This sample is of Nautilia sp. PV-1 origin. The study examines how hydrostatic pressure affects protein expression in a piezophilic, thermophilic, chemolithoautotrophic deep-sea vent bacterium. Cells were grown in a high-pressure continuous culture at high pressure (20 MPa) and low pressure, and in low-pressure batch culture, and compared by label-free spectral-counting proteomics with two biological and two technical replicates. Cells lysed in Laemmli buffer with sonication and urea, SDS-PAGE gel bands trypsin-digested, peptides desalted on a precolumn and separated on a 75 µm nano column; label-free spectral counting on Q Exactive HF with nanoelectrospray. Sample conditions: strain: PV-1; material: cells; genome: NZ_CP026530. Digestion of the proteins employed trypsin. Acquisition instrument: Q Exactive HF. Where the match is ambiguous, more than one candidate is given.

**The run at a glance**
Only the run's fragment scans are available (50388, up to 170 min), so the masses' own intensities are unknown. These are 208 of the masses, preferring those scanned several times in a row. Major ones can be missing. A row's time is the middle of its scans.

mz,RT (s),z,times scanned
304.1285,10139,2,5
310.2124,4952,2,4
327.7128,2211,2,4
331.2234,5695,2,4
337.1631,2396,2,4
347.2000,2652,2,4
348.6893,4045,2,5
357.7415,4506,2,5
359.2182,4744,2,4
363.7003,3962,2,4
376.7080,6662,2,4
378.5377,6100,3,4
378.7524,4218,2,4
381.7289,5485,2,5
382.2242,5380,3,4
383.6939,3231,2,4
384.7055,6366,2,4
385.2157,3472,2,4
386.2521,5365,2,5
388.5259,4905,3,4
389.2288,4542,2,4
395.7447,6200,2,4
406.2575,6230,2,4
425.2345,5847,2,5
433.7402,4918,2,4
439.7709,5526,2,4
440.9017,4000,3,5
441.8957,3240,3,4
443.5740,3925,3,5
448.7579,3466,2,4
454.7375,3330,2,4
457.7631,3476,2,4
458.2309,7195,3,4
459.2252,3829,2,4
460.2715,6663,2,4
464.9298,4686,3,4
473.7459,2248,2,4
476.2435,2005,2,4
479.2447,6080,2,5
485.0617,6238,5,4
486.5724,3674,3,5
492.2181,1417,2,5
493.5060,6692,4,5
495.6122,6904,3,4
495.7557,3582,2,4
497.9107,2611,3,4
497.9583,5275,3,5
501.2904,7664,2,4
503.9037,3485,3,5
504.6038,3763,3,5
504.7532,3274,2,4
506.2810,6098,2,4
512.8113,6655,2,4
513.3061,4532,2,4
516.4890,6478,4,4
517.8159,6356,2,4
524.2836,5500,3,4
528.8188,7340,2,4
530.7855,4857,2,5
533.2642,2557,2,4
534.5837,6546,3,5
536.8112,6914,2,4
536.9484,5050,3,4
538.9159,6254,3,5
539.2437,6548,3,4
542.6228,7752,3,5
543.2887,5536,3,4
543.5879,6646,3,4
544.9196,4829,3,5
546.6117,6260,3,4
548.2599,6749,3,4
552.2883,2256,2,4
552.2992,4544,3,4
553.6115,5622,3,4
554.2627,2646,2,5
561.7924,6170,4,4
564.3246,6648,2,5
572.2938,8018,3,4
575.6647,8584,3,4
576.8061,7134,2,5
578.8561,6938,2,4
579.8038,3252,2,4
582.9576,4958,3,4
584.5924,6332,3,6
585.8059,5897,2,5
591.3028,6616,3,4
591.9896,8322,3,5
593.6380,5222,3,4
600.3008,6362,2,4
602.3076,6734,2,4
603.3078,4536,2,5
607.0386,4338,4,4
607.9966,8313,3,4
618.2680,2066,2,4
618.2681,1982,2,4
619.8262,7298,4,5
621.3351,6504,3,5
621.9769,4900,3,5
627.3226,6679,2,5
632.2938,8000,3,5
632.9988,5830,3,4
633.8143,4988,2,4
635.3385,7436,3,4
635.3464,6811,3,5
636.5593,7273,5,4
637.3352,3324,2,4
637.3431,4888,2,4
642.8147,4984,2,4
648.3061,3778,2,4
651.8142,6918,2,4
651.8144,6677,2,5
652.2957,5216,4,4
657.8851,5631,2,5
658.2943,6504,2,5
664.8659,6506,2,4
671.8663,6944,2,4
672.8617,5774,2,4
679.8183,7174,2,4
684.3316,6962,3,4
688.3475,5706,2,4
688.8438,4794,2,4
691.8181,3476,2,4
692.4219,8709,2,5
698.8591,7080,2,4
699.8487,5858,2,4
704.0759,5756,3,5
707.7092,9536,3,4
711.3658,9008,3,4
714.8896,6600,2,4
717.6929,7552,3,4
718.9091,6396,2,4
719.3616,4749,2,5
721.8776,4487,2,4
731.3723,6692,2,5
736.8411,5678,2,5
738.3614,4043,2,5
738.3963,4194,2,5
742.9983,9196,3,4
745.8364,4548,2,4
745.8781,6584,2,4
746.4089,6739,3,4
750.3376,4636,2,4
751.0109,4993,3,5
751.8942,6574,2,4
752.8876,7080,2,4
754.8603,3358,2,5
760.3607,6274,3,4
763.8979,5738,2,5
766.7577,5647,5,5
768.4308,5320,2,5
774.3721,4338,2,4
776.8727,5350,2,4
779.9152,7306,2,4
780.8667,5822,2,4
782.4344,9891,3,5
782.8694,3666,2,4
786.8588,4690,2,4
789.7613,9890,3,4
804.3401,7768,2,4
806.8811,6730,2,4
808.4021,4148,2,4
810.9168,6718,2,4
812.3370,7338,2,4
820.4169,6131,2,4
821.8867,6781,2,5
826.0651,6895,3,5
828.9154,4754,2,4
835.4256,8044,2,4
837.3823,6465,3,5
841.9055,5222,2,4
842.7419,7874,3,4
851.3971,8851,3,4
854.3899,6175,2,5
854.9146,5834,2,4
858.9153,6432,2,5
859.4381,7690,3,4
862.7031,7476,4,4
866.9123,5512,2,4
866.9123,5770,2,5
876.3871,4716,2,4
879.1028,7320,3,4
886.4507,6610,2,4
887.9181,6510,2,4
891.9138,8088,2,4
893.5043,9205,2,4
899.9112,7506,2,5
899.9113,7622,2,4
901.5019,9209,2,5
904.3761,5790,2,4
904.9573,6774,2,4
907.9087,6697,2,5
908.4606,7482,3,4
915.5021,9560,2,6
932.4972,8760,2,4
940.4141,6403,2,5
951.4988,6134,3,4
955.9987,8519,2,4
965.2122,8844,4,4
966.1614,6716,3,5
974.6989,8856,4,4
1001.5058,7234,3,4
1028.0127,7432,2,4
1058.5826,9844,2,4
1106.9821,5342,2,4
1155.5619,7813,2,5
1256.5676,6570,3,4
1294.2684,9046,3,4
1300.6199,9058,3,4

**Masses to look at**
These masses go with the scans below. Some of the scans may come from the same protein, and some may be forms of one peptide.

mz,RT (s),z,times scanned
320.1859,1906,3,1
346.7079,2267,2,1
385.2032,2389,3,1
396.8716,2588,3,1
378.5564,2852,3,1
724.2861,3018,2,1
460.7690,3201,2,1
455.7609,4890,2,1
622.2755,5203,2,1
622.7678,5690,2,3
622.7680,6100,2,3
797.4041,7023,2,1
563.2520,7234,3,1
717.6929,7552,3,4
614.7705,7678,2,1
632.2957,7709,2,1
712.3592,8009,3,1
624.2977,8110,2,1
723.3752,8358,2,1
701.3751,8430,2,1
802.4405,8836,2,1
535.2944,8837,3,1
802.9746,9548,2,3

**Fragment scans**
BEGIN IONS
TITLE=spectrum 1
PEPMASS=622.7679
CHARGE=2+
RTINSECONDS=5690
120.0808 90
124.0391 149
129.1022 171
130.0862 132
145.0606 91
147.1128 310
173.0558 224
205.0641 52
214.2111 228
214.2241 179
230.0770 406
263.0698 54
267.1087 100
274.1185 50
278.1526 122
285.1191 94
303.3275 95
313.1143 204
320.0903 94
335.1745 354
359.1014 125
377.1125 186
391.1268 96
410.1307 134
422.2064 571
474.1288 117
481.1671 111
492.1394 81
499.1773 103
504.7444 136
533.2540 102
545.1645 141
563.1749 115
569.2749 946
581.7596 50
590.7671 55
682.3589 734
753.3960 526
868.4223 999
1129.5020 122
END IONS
Rank 1: N(deam)GGM(ox)DAIFSGMK
Reliability: 99%
Source protein: Ni/Fe-hydrogenase, B-type cytochrome subunit (cybH, B9L8N4, Nautilia profundicola)
Fragment ions: 120.08 = imm F, 129.10 = y1-H2O, 130.09 = y1-NH3, 145.06 = a2, 147.11 = y1, 173.06 = b2, 205.06 = int. GM(ox), 230.08 = b3, 263.07 = int. M(ox)D, 278.15 = y2, 313.11 = b4-CH4SO, 320.09 = int. GM(ox)D, 335.17 = y3, 359.10 = b4-H2O, 377.11 = b4, 391.13 = int. GM(ox)DA, 422.21 = y4, 474.13 = b5-H2O, 492.14 = b5, 499.18 = b6-CH4SO, 545.16 = b6-H2O, 563.17 = b6, 569.27 = y5, 590.77 = precursor-CH4SO(2+), 682.36 = y6, 753.40 = y7, 868.42 = y8, 1129.50 = y11

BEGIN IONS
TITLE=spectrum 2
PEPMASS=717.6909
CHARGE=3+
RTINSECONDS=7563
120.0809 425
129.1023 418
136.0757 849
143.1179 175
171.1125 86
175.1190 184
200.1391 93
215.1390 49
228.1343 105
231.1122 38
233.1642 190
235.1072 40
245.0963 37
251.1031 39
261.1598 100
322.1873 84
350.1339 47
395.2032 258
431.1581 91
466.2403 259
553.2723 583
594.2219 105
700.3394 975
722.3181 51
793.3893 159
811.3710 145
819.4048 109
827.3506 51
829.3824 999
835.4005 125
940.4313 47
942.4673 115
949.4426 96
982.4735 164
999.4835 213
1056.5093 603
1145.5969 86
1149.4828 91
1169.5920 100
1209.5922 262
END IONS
Rank 1: FLKPM(ox)GEYLGGIEFSAGYR
Reliability: 99%
Source protein: Ni/Fe-hydrogenase, B-type cytochrome subunit (cybH, B9L8N4, Nautilia profundicola)
Fragment ions: 120.08 = imm F, 136.08 = imm Y, 143.12 = int. LG-CO, 171.11 = int. LG, 175.12 = y1, 228.13 = int. LGG, 233.16 = a2, 235.11 = int. FS, 245.10 = int. PM(ox), 261.16 = b2, 350.13 = int. GEY, 395.20 = y3, 431.16 = int. PM(ox)GE, 466.24 = y4, 553.27 = y5, 594.22 = int. PM(ox)GEY, 700.34 = y6, 811.37 = y7-H2O, 819.40 = b7, 829.38 = y7, 942.47 = y8, 982.47 = b8, 999.48 = y9, 1056.51 = y10, 1145.60 = b11-CH4SO, 1169.59 = y11, 1209.59 = b11

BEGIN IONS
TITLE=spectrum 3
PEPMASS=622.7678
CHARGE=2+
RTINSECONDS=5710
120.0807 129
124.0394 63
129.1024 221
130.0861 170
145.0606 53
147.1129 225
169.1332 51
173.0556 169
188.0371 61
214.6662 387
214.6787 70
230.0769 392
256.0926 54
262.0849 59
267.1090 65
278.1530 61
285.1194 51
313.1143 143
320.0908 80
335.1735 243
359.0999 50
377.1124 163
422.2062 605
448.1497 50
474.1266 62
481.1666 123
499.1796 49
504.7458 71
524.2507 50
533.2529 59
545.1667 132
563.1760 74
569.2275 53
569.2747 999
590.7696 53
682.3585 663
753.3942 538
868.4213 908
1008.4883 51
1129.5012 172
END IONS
Same precursor as scan 1 and at about the same time. Shared peaks include scan 1's y2, y3, y4, y5, y6, y7, y8 and y11.
Rank 1: N(deam)GGM(ox)DAIFSGMK
Reliability: 99%
Source protein: Ni/Fe-hydrogenase, B-type cytochrome subunit (cybH, B9L8N4, Nautilia profundicola)
Fragment ions: 120.08 = imm F, 129.10 = y1-H2O, 130.09 = y1-NH3, 145.06 = a2, 147.11 = y1, 173.06 = b2, 230.08 = b3, 262.08 = int. GGM(ox), 278.15 = y2, 313.11 = b4-CH4SO, 320.09 = int. GM(ox)D, 335.17 = y3, 359.10 = b4-H2O, 377.11 = b4, 422.21 = y4, 474.13 = b5-H2O, 499.18 = b6-CH4SO, 545.17 = b6-H2O, 563.18 = b6, 569.27 = y5, 590.77 = precursor-CH4SO(2+), 682.36 = y6, 753.39 = y7, 868.42 = y8, 1129.50 = y11

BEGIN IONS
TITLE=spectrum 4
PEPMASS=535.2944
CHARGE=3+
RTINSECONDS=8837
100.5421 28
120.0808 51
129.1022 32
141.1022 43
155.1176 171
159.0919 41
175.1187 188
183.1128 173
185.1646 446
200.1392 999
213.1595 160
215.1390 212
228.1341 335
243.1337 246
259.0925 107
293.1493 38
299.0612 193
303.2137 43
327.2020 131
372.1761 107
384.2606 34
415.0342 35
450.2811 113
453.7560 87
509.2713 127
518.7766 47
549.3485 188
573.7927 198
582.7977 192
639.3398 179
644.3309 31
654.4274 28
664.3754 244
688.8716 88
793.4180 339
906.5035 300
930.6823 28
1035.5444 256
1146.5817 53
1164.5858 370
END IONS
Rank 1: NLVIEELEDVFKR
Reliability: 99%
Source protein: DUF2018 domain-containing protein (NAMH_0781, B9L976, Nautilia profundicola)
Fragment ions: 120.08 = imm F, 175.12 = y1, 185.16 = int. LV-CO, 200.14 = a2, 213.16 = int. LV, 215.14 = int. IE-CO, 228.13 = b2, 243.13 = int. IE, 259.09 = int. EE, 303.21 = y2, 327.20 = b3, 372.18 = int. IEE, 450.28 = y3, 453.76 = y7(2+), 509.27 = y8-H2O(2+), 549.35 = y4, 573.79 = y9-H2O(2+), 582.80 = y9(2+), 639.34 = y10(2+), 664.38 = y5, 688.87 = y11(2+), 793.42 = y6, 906.50 = y7, 1035.54 = y8, 1146.58 = y9-H2O, 1164.59 = y9

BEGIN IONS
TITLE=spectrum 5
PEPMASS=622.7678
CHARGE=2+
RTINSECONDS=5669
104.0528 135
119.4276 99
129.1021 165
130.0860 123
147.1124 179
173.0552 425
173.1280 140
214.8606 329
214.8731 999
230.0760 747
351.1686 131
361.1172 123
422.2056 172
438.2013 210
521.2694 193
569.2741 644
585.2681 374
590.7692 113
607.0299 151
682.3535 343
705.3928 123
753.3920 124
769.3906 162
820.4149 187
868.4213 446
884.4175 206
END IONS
Same precursor as scan 3. A modification may sit on another residue here, which would move the fragments between the two sites. The peaks in common include scan 3's b2, b3 and y1.
Rank 1: N(deam)GGMDAIFSGM(ox)K
Reliability: 65%
Alternatives: N(deam)GGM(ox)DAIFSGMK [30%]
Source protein: Ni/Fe-hydrogenase, B-type cytochrome subunit (cybH, B9L8N4, Nautilia profundicola)
Fragment ions, taking the likeliest candidate: 104.05 = imm M, 129.10 = y1-H2O, 130.09 = y1-NH3, 147.11 = y1, 173.06 = b2, 230.08 = b3, 351.17 = y3, 361.12 = b4, 438.20 = y4, 521.27 = y5-CH4SO, 585.27 = y5, 590.77 = precursor-CH4SO(2+), 705.39 = y7-CH4SO, 769.39 = y7, 820.41 = y8-CH4SO, 884.42 = y8

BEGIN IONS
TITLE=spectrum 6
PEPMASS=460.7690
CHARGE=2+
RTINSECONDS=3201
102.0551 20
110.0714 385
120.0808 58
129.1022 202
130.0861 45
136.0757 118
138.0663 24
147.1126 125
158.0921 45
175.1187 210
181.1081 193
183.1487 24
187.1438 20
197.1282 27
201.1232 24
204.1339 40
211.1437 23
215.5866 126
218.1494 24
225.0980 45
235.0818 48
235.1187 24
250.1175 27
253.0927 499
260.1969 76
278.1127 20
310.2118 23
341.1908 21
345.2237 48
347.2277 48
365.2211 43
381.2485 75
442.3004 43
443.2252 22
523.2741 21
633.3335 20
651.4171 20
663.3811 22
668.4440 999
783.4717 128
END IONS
Rank 1: HDPIVAIR
Reliability: 99%
Source protein: Chorismate synthase (aroC, B9L7C8, Nautilia profundicola)
Fragment ions: 110.07 = imm H, 158.09 = y1-NH3, 175.12 = y1, 183.15 = int. PI-CO, 211.14 = int. PI, 225.10 = a2, 235.08 = b2-H2O, 253.09 = b2, 310.21 = int. PIV, 381.25 = int. PIVA, 633.33 = b6, 651.42 = y6-NH3, 668.44 = y6, 783.47 = y7

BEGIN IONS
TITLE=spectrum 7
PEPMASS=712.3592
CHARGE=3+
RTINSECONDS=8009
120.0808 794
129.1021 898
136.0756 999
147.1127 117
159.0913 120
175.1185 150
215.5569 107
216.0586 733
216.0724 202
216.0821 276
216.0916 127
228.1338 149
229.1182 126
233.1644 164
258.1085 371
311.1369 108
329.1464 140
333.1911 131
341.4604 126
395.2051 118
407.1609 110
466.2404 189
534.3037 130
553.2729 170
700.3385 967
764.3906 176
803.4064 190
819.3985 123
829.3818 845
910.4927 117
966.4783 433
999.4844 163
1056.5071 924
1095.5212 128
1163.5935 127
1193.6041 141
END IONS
Against scan 2, this peptide measures about 16.00 Da lighter. The peaks in common include scan 2's y1, y3, y4, y5, y6, y7, y9 and y10. Shifted by that mass: that scan's b7 to 803.41, b8 to 966.48, b11 to 1193.60.
Rank 1: FLKPMGEYLGGIEFSAGYR
Reliability: 99%
Source protein: Ni/Fe-hydrogenase, B-type cytochrome subunit (cybH, B9L8N4, Nautilia profundicola)
Fragment ions: 120.08 = imm F, 136.08 = imm Y, 175.12 = y1, 228.13 = int. LGG, 233.16 = a2, 395.21 = y3, 466.24 = y4, 553.27 = y5, 700.34 = y6, 803.41 = b7, 829.38 = y7, 966.48 = b8, 999.48 = y9, 1056.51 = y10, 1193.60 = b11

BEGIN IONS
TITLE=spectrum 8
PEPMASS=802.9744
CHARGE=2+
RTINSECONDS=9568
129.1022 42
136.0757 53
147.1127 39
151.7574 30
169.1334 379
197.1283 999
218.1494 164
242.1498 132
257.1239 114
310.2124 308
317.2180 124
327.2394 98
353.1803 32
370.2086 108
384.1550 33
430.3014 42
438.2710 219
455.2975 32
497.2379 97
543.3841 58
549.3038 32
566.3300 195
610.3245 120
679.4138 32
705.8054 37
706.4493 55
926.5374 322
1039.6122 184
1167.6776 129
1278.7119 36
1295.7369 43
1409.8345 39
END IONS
Rank 1: (+26)-VALQQVGYYLLIAK
Reliability: 40%
Source protein: Ni/Fe-hydrogenase, B-type cytochrome subunit (cybH, B9L8N4, Nautilia profundicola), if the peptide is right
Fragment ions: 129.10 = y1-H2O, 136.08 = imm Y, 147.11 = y1, 169.13 = a2, 197.13 = b2, 218.15 = y2, 242.15 = int. LQ, 257.12 = int. QQ, 310.21 = b3, 370.21 = int. LQQ, 384.16 = int. GYY, 438.27 = b4, 497.24 = int. GYYL, 549.30 = b5-NH3, 566.33 = b5, 1039.61 = y9, 1167.68 = y10, 1278.71 = y11-NH3, 1295.74 = y11

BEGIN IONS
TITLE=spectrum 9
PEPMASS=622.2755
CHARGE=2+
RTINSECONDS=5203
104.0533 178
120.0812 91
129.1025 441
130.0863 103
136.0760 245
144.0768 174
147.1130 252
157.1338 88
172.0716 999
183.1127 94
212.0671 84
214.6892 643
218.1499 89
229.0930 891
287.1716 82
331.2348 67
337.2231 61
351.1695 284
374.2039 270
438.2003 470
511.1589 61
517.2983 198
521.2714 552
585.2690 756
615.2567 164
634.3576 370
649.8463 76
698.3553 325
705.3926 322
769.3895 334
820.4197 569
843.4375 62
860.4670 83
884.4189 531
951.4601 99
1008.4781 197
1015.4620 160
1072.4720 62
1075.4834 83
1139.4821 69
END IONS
Compared with scan 3, this peptide measures about 0.98 Da lighter. Recurring here: that scan's y1. Shifted by that mass: scan 3's b2 to 172.07, b3 to 229.09.
Rank 1: NGGMDAIFSGM(ox)K
Reliability: 99%
Source protein: Ni/Fe-hydrogenase, B-type cytochrome subunit (cybH, B9L8N4, Nautilia profundicola)
Fragment ions: 104.05 = imm M, 120.08 = imm F, 129.10 = y1-H2O, 130.09 = y1-NH3, 144.08 = a2, 147.11 = y1, 172.07 = b2, 212.07 = b3-NH3, 229.09 = b3, 287.17 = y3-CH4SO, 351.17 = y3, 374.20 = y4-CH4SO, 438.20 = y4, 521.27 = y5-CH4SO, 585.27 = y5, 634.36 = y6-CH4SO, 698.36 = y6, 705.39 = y7-CH4SO, 769.39 = y7, 820.42 = y8-CH4SO, 884.42 = y8, 951.46 = y9-CH4SO, 1008.48 = y10-CH4SO, 1015.46 = y9, 1072.47 = y10

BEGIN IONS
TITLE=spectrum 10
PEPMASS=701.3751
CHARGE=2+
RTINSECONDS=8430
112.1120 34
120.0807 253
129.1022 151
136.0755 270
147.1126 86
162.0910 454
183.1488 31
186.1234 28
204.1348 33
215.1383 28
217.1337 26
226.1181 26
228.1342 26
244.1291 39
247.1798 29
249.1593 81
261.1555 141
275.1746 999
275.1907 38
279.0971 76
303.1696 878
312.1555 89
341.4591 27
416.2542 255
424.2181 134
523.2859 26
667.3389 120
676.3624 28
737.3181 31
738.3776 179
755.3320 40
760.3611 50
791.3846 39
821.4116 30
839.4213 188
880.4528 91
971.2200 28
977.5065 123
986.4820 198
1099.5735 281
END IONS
Rank 1: unidentified

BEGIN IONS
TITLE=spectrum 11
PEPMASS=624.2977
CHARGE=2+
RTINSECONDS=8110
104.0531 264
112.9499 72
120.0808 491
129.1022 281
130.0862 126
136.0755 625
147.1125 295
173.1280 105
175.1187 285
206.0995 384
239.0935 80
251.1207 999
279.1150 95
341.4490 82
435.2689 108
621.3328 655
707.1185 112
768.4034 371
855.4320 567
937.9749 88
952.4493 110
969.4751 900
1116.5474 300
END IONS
Rank 1: MFNSFGELFR
Reliability: 99%
Source protein: Chorismate synthase (aroC, B9L7C8, Nautilia profundicola)
Fragment ions: 104.05 = imm M, 120.08 = imm F, 175.12 = y1, 251.12 = a2, 279.12 = b2, 435.27 = y3, 621.33 = y5, 768.40 = y6, 855.43 = y7, 952.45 = y8-NH3, 969.48 = y8, 1116.55 = y9

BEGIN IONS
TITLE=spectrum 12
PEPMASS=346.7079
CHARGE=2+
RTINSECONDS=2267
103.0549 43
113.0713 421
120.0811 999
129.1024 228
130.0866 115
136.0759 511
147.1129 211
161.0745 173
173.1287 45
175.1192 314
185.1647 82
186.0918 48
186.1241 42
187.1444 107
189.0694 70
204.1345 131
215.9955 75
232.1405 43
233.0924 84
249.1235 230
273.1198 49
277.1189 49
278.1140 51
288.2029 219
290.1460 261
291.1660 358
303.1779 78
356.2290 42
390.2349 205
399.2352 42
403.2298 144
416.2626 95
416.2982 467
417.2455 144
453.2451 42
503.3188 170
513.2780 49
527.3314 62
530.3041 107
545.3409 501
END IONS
Rank 1: none found

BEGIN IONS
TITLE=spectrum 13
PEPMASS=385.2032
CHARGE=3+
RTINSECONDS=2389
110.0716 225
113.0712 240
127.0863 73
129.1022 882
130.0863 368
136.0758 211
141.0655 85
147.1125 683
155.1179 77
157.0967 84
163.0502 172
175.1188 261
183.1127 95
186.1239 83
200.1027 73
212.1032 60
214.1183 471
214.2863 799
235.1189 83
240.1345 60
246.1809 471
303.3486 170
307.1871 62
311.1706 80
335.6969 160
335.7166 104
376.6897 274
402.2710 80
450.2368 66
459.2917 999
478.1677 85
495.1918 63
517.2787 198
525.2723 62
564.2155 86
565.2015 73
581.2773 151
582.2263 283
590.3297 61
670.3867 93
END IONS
Rank 1: NEHNSLGGVVK
Reliability: 95%
Source protein: Chorismate synthase (aroC, B9L7C8, Nautilia profundicola)
Fragment ions: 110.07 = imm H, 129.10 = y1-H2O, 130.09 = y1-NH3, 147.11 = y1, 214.12 = int. GGV, 246.18 = y2, 402.27 = y4, 459.29 = y5, 478.17 = b4-NH3, 495.19 = b4, 564.22 = b5-H2O, 565.20 = b5-NH3, 582.23 = b5

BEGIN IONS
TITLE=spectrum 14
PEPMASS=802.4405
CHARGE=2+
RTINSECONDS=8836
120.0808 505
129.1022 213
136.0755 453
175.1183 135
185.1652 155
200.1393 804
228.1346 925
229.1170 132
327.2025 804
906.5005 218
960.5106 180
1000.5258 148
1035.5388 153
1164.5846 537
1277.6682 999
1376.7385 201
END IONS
Same neutral mass as scan 4, in a different charge state and at about the same time. The peaks in common include that scan's b2, b3, y1, y7, y8 and y9.
Rank 1: NLVIEELEDVFKR
Reliability: 99%
Source protein: DUF2018 domain-containing protein (NAMH_0781, B9L976, Nautilia profundicola)
Fragment ions: 120.08 = imm F, 175.12 = y1, 200.14 = a2, 228.13 = b2, 327.20 = b3, 906.50 = y7, 1035.54 = y8, 1164.58 = y9, 1277.67 = y10, 1376.74 = y11

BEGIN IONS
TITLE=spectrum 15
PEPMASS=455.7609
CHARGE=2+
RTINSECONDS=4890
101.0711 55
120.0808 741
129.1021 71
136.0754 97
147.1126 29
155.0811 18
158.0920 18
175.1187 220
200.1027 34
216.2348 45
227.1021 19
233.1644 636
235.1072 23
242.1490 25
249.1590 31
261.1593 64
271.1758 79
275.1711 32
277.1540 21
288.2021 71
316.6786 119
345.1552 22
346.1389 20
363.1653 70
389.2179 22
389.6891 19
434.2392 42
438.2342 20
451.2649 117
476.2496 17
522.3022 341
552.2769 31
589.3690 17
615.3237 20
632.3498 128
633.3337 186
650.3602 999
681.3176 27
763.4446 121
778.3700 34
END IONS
Rank 1: FLQAYLR
Reliability: 99%
Source protein: Ni/Fe-hydrogenase, B-type cytochrome subunit (cybH, B9L8N4, Nautilia profundicola)
Fragment ions: 101.07 = imm Q, 120.08 = imm F, 136.08 = imm Y, 158.09 = y1-NH3, 175.12 = y1, 200.10 = int. QA, 233.16 = a2, 235.11 = int. AY, 242.15 = int. LQ, 249.16 = int. YL-CO, 261.16 = b2, 271.18 = y2-NH3, 277.15 = int. YL, 288.20 = y2, 363.17 = int. QAY, 389.22 = b3, 434.24 = y3-NH3, 451.26 = y3, 476.25 = int. LQAY, 522.30 = y4, 633.33 = y5-NH3, 650.36 = y5, 763.44 = y6

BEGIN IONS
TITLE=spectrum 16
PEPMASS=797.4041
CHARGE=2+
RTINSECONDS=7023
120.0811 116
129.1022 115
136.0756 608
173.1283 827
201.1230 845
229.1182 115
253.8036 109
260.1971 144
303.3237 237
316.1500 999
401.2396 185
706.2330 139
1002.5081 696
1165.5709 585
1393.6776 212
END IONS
Rank 1: TVDIYGNEVEVDLK
Reliability: 90%
Source protein: Chorismate synthase (aroC, B9L7C8, Nautilia profundicola)
Fragment ions: 129.10 = y1-H2O, 136.08 = imm Y, 173.13 = a2, 201.12 = b2, 229.12 = int. DI, 260.20 = y2, 316.15 = b3, 1002.51 = y9, 1165.57 = y10, 1393.68 = y12

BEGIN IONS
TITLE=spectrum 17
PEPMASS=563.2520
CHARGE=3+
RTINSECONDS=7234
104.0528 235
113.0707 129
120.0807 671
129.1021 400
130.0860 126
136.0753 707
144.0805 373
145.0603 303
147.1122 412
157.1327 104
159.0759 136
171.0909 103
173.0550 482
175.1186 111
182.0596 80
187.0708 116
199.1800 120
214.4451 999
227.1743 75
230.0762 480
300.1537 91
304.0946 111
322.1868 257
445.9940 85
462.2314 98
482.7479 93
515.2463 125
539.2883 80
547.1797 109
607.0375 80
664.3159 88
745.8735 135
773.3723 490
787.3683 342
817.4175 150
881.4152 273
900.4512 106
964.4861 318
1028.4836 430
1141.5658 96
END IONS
Against scan 1, this peptide measures about 443.21 Da heavier. Shared peaks include scan 1's b2, b3 and y1.
Rank 1: N(deam)GGMDAIFSGM(ox)KWEK
Reliability: 95%
Source protein: Ni/Fe-hydrogenase, B-type cytochrome subunit (cybH, B9L8N4, Nautilia profundicola)
Fragment ions: 104.05 = imm M, 120.08 = imm F, 129.10 = y1-H2O, 130.09 = y1-NH3, 145.06 = a2, 147.11 = y1, 173.06 = b2, 230.08 = b3, 300.15 = int. DAI, 304.09 = int. GMD, 462.23 = y3, 547.18 = b6, 664.32 = y11(2+), 817.42 = y7-CH4SO, 881.42 = y7, 964.49 = y8-CH4SO, 1028.48 = y8, 1141.57 = y9

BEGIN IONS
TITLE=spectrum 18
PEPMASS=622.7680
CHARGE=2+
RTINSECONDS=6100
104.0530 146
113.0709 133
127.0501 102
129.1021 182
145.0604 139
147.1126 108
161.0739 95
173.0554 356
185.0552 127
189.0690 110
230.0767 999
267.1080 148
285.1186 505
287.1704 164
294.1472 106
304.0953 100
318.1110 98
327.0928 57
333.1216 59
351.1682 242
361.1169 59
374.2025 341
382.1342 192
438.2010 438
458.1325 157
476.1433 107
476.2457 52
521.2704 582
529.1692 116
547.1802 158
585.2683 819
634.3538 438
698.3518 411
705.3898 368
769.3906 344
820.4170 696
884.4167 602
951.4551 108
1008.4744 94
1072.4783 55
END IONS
The same precursor as scan 1, but 7 min later. A modification may sit on another residue here, which would move the fragments between the two sites. The peaks in common include scan 1's b2, b3 and y1.
Rank 1: N(deam)GGMDAIFSGM(ox)K
Reliability: 99%
Source protein: Ni/Fe-hydrogenase, B-type cytochrome subunit (cybH, B9L8N4, Nautilia profundicola)
Fragment ions: 104.05 = imm M, 129.10 = y1-H2O, 145.06 = a2, 147.11 = y1, 161.07 = int. GM-CO, 173.06 = b2, 189.07 = int. GM, 230.08 = b3, 287.17 = y3-CH4SO, 294.15 = y2, 304.10 = int. GMD, 318.11 = int. MDA, 333.12 = a4, 351.17 = y3, 361.12 = b4, 374.20 = y4-CH4SO, 438.20 = y4, 458.13 = b5-H2O, 476.14 = b5, 521.27 = y5-CH4SO, 529.17 = b6-H2O, 547.18 = b6, 585.27 = y5, 634.35 = y6-CH4SO, 698.35 = y6, 705.39 = y7-CH4SO, 769.39 = y7, 820.42 = y8-CH4SO, 884.42 = y8, 951.46 = y9-CH4SO, 1008.47 = y10-CH4SO, 1072.48 = y10

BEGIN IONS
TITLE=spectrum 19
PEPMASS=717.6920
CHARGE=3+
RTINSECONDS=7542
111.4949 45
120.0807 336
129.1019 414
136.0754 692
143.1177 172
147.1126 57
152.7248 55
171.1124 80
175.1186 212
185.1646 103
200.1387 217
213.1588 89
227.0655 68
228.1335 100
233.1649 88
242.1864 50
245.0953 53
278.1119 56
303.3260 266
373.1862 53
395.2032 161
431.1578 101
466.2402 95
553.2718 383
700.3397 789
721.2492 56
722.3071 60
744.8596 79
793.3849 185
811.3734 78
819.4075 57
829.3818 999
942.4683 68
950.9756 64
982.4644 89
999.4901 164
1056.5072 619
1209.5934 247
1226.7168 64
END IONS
The same precursor as scan 2 and at about the same time. Recurring here: that scan's y3, y4, y5, y6, y7, y8, y9 and y10.
Rank 1: FLKPM(ox)GEYLGGIEFSAGYR
Reliability: 99%
Source protein: Ni/Fe-hydrogenase, B-type cytochrome subunit (cybH, B9L8N4, Nautilia profundicola)
Fragment ions: 120.08 = imm F, 136.08 = imm Y, 143.12 = int. LG-CO, 171.11 = int. LG, 175.12 = y1, 228.13 = int. LGG, 233.16 = a2, 242.19 = int. LK, 245.10 = int. PM(ox), 395.20 = y3, 431.16 = int. PM(ox)GE, 466.24 = y4, 553.27 = y5, 700.34 = y6, 811.37 = y7-H2O, 819.41 = b7, 829.38 = y7, 942.47 = y8, 982.46 = b8, 999.49 = y9, 1056.51 = y10, 1209.59 = b11

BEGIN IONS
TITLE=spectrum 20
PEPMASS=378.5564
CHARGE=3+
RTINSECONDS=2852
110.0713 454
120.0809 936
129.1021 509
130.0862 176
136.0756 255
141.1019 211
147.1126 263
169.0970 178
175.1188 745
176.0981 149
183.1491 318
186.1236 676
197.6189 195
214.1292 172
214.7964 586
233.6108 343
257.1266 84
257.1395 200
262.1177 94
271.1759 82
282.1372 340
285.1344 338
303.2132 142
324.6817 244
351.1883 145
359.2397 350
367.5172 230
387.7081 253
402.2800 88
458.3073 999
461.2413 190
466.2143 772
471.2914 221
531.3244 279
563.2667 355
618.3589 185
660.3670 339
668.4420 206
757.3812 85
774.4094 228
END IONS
Against scan 6, this peptide measures about 213.12 Da heavier. The peaks in common include that scan's y1 and y6. Moved by the same mass: scan 6's b2 to 466.21 (b4 here).
Rank 1: GRHDPIVAIR
Reliability: 99%
Source protein: Chorismate synthase (aroC, B9L7C8, Nautilia profundicola)
Fragment ions: 110.07 = imm H, 175.12 = y1, 176.10 = b3(2+), 214.13 = b2, 233.61 = b4(2+), 271.18 = y2-NH3, 282.14 = b5(2+), 351.19 = b3, 359.24 = y3, 458.31 = y4, 466.21 = b4, 563.27 = b5, 668.44 = y6

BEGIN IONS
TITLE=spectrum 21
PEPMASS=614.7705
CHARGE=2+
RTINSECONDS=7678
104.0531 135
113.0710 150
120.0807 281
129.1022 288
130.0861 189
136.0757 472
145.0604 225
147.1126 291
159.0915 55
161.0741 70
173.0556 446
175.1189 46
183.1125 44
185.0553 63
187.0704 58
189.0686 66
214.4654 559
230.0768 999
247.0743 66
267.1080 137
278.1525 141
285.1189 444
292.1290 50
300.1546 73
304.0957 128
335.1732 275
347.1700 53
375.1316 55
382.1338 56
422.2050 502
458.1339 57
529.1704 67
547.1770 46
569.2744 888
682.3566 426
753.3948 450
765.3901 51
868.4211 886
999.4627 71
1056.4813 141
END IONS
Relative to scan 3, this peptide measures about 15.99 Da lighter. The peaks in common include that scan's y1, y2, y3, y4, y5, y6, y7 and y8. Shifted by that mass: that scan's b6 to 547.18.
Rank 1: N(deam)GGMDAIFSGMK
Reliability: 98%
Source protein: Ni/Fe-hydrogenase, B-type cytochrome subunit (cybH, B9L8N4, Nautilia profundicola)
Fragment ions: 104.05 = imm M, 120.08 = imm F, 129.10 = y1-H2O, 130.09 = y1-NH3, 145.06 = a2, 147.11 = y1, 161.07 = int. GM-CO, 173.06 = b2, 187.07 = int. DA, 189.07 = int. GM, 230.08 = b3, 247.07 = int. MD, 278.15 = y2, 292.13 = int. FSG, 300.15 = int. DAI, 304.10 = int. GMD, 335.17 = y3, 375.13 = int. GMDA, 422.21 = y4, 458.13 = b5-H2O, 529.17 = b6-H2O, 547.18 = b6, 569.27 = y5, 682.36 = y6, 753.39 = y7, 868.42 = y8, 999.46 = y9, 1056.48 = y10

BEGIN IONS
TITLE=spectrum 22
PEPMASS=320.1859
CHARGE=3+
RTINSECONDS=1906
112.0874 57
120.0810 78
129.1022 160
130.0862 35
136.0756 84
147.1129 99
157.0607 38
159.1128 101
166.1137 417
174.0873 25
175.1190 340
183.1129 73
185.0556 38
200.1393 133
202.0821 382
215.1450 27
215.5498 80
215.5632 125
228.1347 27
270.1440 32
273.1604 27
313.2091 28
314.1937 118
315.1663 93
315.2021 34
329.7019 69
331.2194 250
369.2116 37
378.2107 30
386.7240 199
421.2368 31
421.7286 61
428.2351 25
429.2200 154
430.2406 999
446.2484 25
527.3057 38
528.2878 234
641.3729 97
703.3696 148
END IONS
Rank 1: VSNIVDRR
Reliability: 99%
Source protein: 3-deoxy-D-manno-octulosonate 8-phosphate phosphatase (NAMH_1197, B9LAD3, Nautilia profundicola)
Fragment ions: 112.09 = imm R-NH3, 159.11 = a2, 166.11 = y2(2+), 174.09 = int. SN-CO, 175.12 = y1, 200.14 = int. NI-CO, 202.08 = int. SN, 228.13 = int. NI, 273.16 = y4(2+), 313.21 = y2-H2O, 314.19 = y2-NH3, 315.17 = int. SNI, 329.70 = y5(2+), 331.22 = y2, 378.21 = y6-NH3(2+), 386.72 = y6(2+), 421.24 = y7-H2O(2+), 421.73 = y7-NH3(2+), 428.24 = y3-H2O, 429.22 = y3-NH3, 430.24 = y7(2+), 446.25 = y3, 527.31 = y4-H2O, 528.29 = y4-NH3, 641.37 = y5-NH3

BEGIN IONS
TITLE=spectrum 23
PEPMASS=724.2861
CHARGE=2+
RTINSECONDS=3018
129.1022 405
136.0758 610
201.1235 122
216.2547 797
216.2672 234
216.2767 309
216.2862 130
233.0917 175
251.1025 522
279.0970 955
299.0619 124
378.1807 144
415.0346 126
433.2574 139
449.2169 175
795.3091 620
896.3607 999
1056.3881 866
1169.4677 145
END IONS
Rank 1: YDIC(cam)TGC(cam)EAC(cam)AK
Reliability: 99%
Source protein: NADH dehydrogenase subunit i (NAMH_1419, B9L623, Nautilia profundicola)
Fragment ions: 129.10 = y1-H2O, 136.08 = imm Y, 201.12 = y2-NH3, 251.10 = a2, 279.10 = b2, 378.18 = y3, 449.22 = y4, 795.31 = y7, 896.36 = y8, 1056.39 = y9, 1169.47 = y10

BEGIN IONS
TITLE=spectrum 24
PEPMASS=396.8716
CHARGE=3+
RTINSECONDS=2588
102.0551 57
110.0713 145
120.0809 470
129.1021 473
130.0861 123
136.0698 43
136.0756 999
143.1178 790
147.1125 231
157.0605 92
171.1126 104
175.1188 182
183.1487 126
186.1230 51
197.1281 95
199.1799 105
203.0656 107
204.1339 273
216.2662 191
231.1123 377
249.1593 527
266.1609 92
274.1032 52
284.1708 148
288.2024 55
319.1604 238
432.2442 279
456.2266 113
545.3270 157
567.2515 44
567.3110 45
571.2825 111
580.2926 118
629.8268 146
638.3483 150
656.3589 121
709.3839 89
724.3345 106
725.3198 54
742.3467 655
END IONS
Rank 1: GIYIGNSEAHK
Reliability: 95%
Source protein: Chorismate synthase (aroC, B9L7C8, Nautilia profundicola)
Fragment ions: 102.06 = imm E, 110.07 = imm H, 129.10 = y1-H2O, 130.09 = y1-NH3, 136.08 = imm Y, 143.12 = a2, 147.11 = y1, 171.11 = b2, 266.16 = y2-H2O, 284.17 = y2, 571.28 = y5, 724.33 = y7-H2O, 725.32 = y7-NH3, 742.35 = y7

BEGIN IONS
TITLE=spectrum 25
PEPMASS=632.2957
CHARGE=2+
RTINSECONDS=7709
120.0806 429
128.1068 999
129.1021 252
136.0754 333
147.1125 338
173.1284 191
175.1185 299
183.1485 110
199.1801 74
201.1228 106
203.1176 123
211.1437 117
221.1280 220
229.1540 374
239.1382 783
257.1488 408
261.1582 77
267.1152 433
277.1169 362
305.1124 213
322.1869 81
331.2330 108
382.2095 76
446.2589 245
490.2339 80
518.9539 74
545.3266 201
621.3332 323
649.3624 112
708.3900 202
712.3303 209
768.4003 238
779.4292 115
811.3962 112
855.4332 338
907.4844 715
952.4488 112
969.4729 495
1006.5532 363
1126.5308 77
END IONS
Compared with scan 11, the neutral mass is about 16.00 Da heavier. The peaks in common include scan 11's y1, y5, y6, y7 and y8.
Rank 1: M(ox)FNSFGELFR
Reliability: 99%
Source protein: Chorismate synthase (aroC, B9L7C8, Nautilia profundicola)
Fragment ions: 120.08 = imm F, 175.12 = y1, 267.12 = a2, 322.19 = y2, 621.33 = y5, 768.40 = y6, 855.43 = y7, 952.45 = y8-NH3, 969.47 = y8

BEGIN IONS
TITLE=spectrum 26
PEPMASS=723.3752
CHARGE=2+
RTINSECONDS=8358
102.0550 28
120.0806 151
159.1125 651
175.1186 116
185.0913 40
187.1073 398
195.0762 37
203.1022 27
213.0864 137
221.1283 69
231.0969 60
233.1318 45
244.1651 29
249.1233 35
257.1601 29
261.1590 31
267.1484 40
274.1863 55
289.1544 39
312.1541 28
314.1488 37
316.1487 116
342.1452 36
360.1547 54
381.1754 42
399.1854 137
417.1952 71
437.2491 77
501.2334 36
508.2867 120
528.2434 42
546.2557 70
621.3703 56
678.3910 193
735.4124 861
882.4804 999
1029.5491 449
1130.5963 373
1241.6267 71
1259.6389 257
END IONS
Rank 1: SVETFFGGLAYVR
Reliability: 99%
Source protein: Ni/Fe-hydrogenase, B-type cytochrome subunit (cybH, B9L8N4, Nautilia profundicola)
Fragment ions: 102.06 = imm E, 120.08 = imm F, 159.11 = a2, 175.12 = y1, 187.11 = b2, 203.10 = int. ET-CO, 213.09 = int. ET-H2O, 221.13 = int. TF-CO, 231.10 = int. ET, 249.12 = int. TF, 257.16 = y2-NH3, 274.19 = y2, 316.15 = b3, 399.19 = b4-H2O, 417.20 = b4, 437.25 = y3, 508.29 = y4, 546.26 = b5-H2O, 621.37 = y5, 678.39 = y6, 735.41 = y7, 882.48 = y8, 1029.55 = y9, 1130.60 = y10, 1241.63 = y11-H2O, 1259.64 = y11

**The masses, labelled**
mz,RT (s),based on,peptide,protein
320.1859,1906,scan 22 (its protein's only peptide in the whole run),VSNIVDRR,3-deoxy-D-manno-octulosonate 8-phosphate phosphatase (B9LAD3) (rests on one peptide)
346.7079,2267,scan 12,unlabelled,-
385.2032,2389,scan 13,NEHNSLGGVVK,aroC
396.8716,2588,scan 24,GIYIGNSEAHK,aroC
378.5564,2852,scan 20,GRHDPIVAIR,aroC
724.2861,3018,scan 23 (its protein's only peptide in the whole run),YDIC(cam)TGC(cam)EAC(cam)AK,NADH dehydrogenase subunit i (B9L623) (rests on one peptide)
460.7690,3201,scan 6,HDPIVAIR,aroC
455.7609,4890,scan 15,FLQAYLR,cybH
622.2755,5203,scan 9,NGGMDAIFSGM(ox)K,cybH
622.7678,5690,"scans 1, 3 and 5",N(deam)GGM(ox)DAIFSGMK,cybH
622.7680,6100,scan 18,N(deam)GGMDAIFSGM(ox)K,cybH
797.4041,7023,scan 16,TVDIYGNEVEVDLK,aroC
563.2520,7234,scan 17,N(deam)GGMDAIFSGM(ox)KWEK,cybH
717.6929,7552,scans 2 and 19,FLKPM(ox)GEYLGGIEFSAGYR,cybH
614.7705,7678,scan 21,N(deam)GGMDAIFSGMK,cybH
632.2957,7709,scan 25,M(ox)FNSFGELFR,aroC
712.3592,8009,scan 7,FLKPMGEYLGGIEFSAGYR,cybH
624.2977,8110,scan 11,MFNSFGELFR,aroC
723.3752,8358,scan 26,SVETFFGGLAYVR,cybH
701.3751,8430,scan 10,unlabelled,-
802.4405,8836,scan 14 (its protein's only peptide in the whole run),NLVIEELEDVFKR,DUF2018 domain-containing protein (B9L976) (rests on one peptide)
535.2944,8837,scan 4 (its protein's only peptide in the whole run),NLVIEELEDVFKR,DUF2018 domain-containing protein (B9L976) (rests on one peptide)
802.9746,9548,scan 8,(+26)-VALQQVGYYLLIAK (only a guess),"cybH, if the peptide is right"

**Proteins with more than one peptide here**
- Scans 1, 2, 3, 5, 7, 9, 15, 17, 18, 19, 21 and 26: 5 peptides of Ni/Fe-hydrogenase, B-type cytochrome subunit (cybH, B9L8N4, Nautilia profundicola). These scans cover residues 3-21, 58-64, 171-183 and 213-227 of its 230 residues. Scan 8 may belong here too.
- Scans 6, 11, 13, 16, 20, 24 and 25: 6 peptides of Chorismate synthase (aroC, B9L7C8, Nautilia profundicola). These scans cover residues 1-10, 196-206, 240-250 and 301-324 of its 357 residues.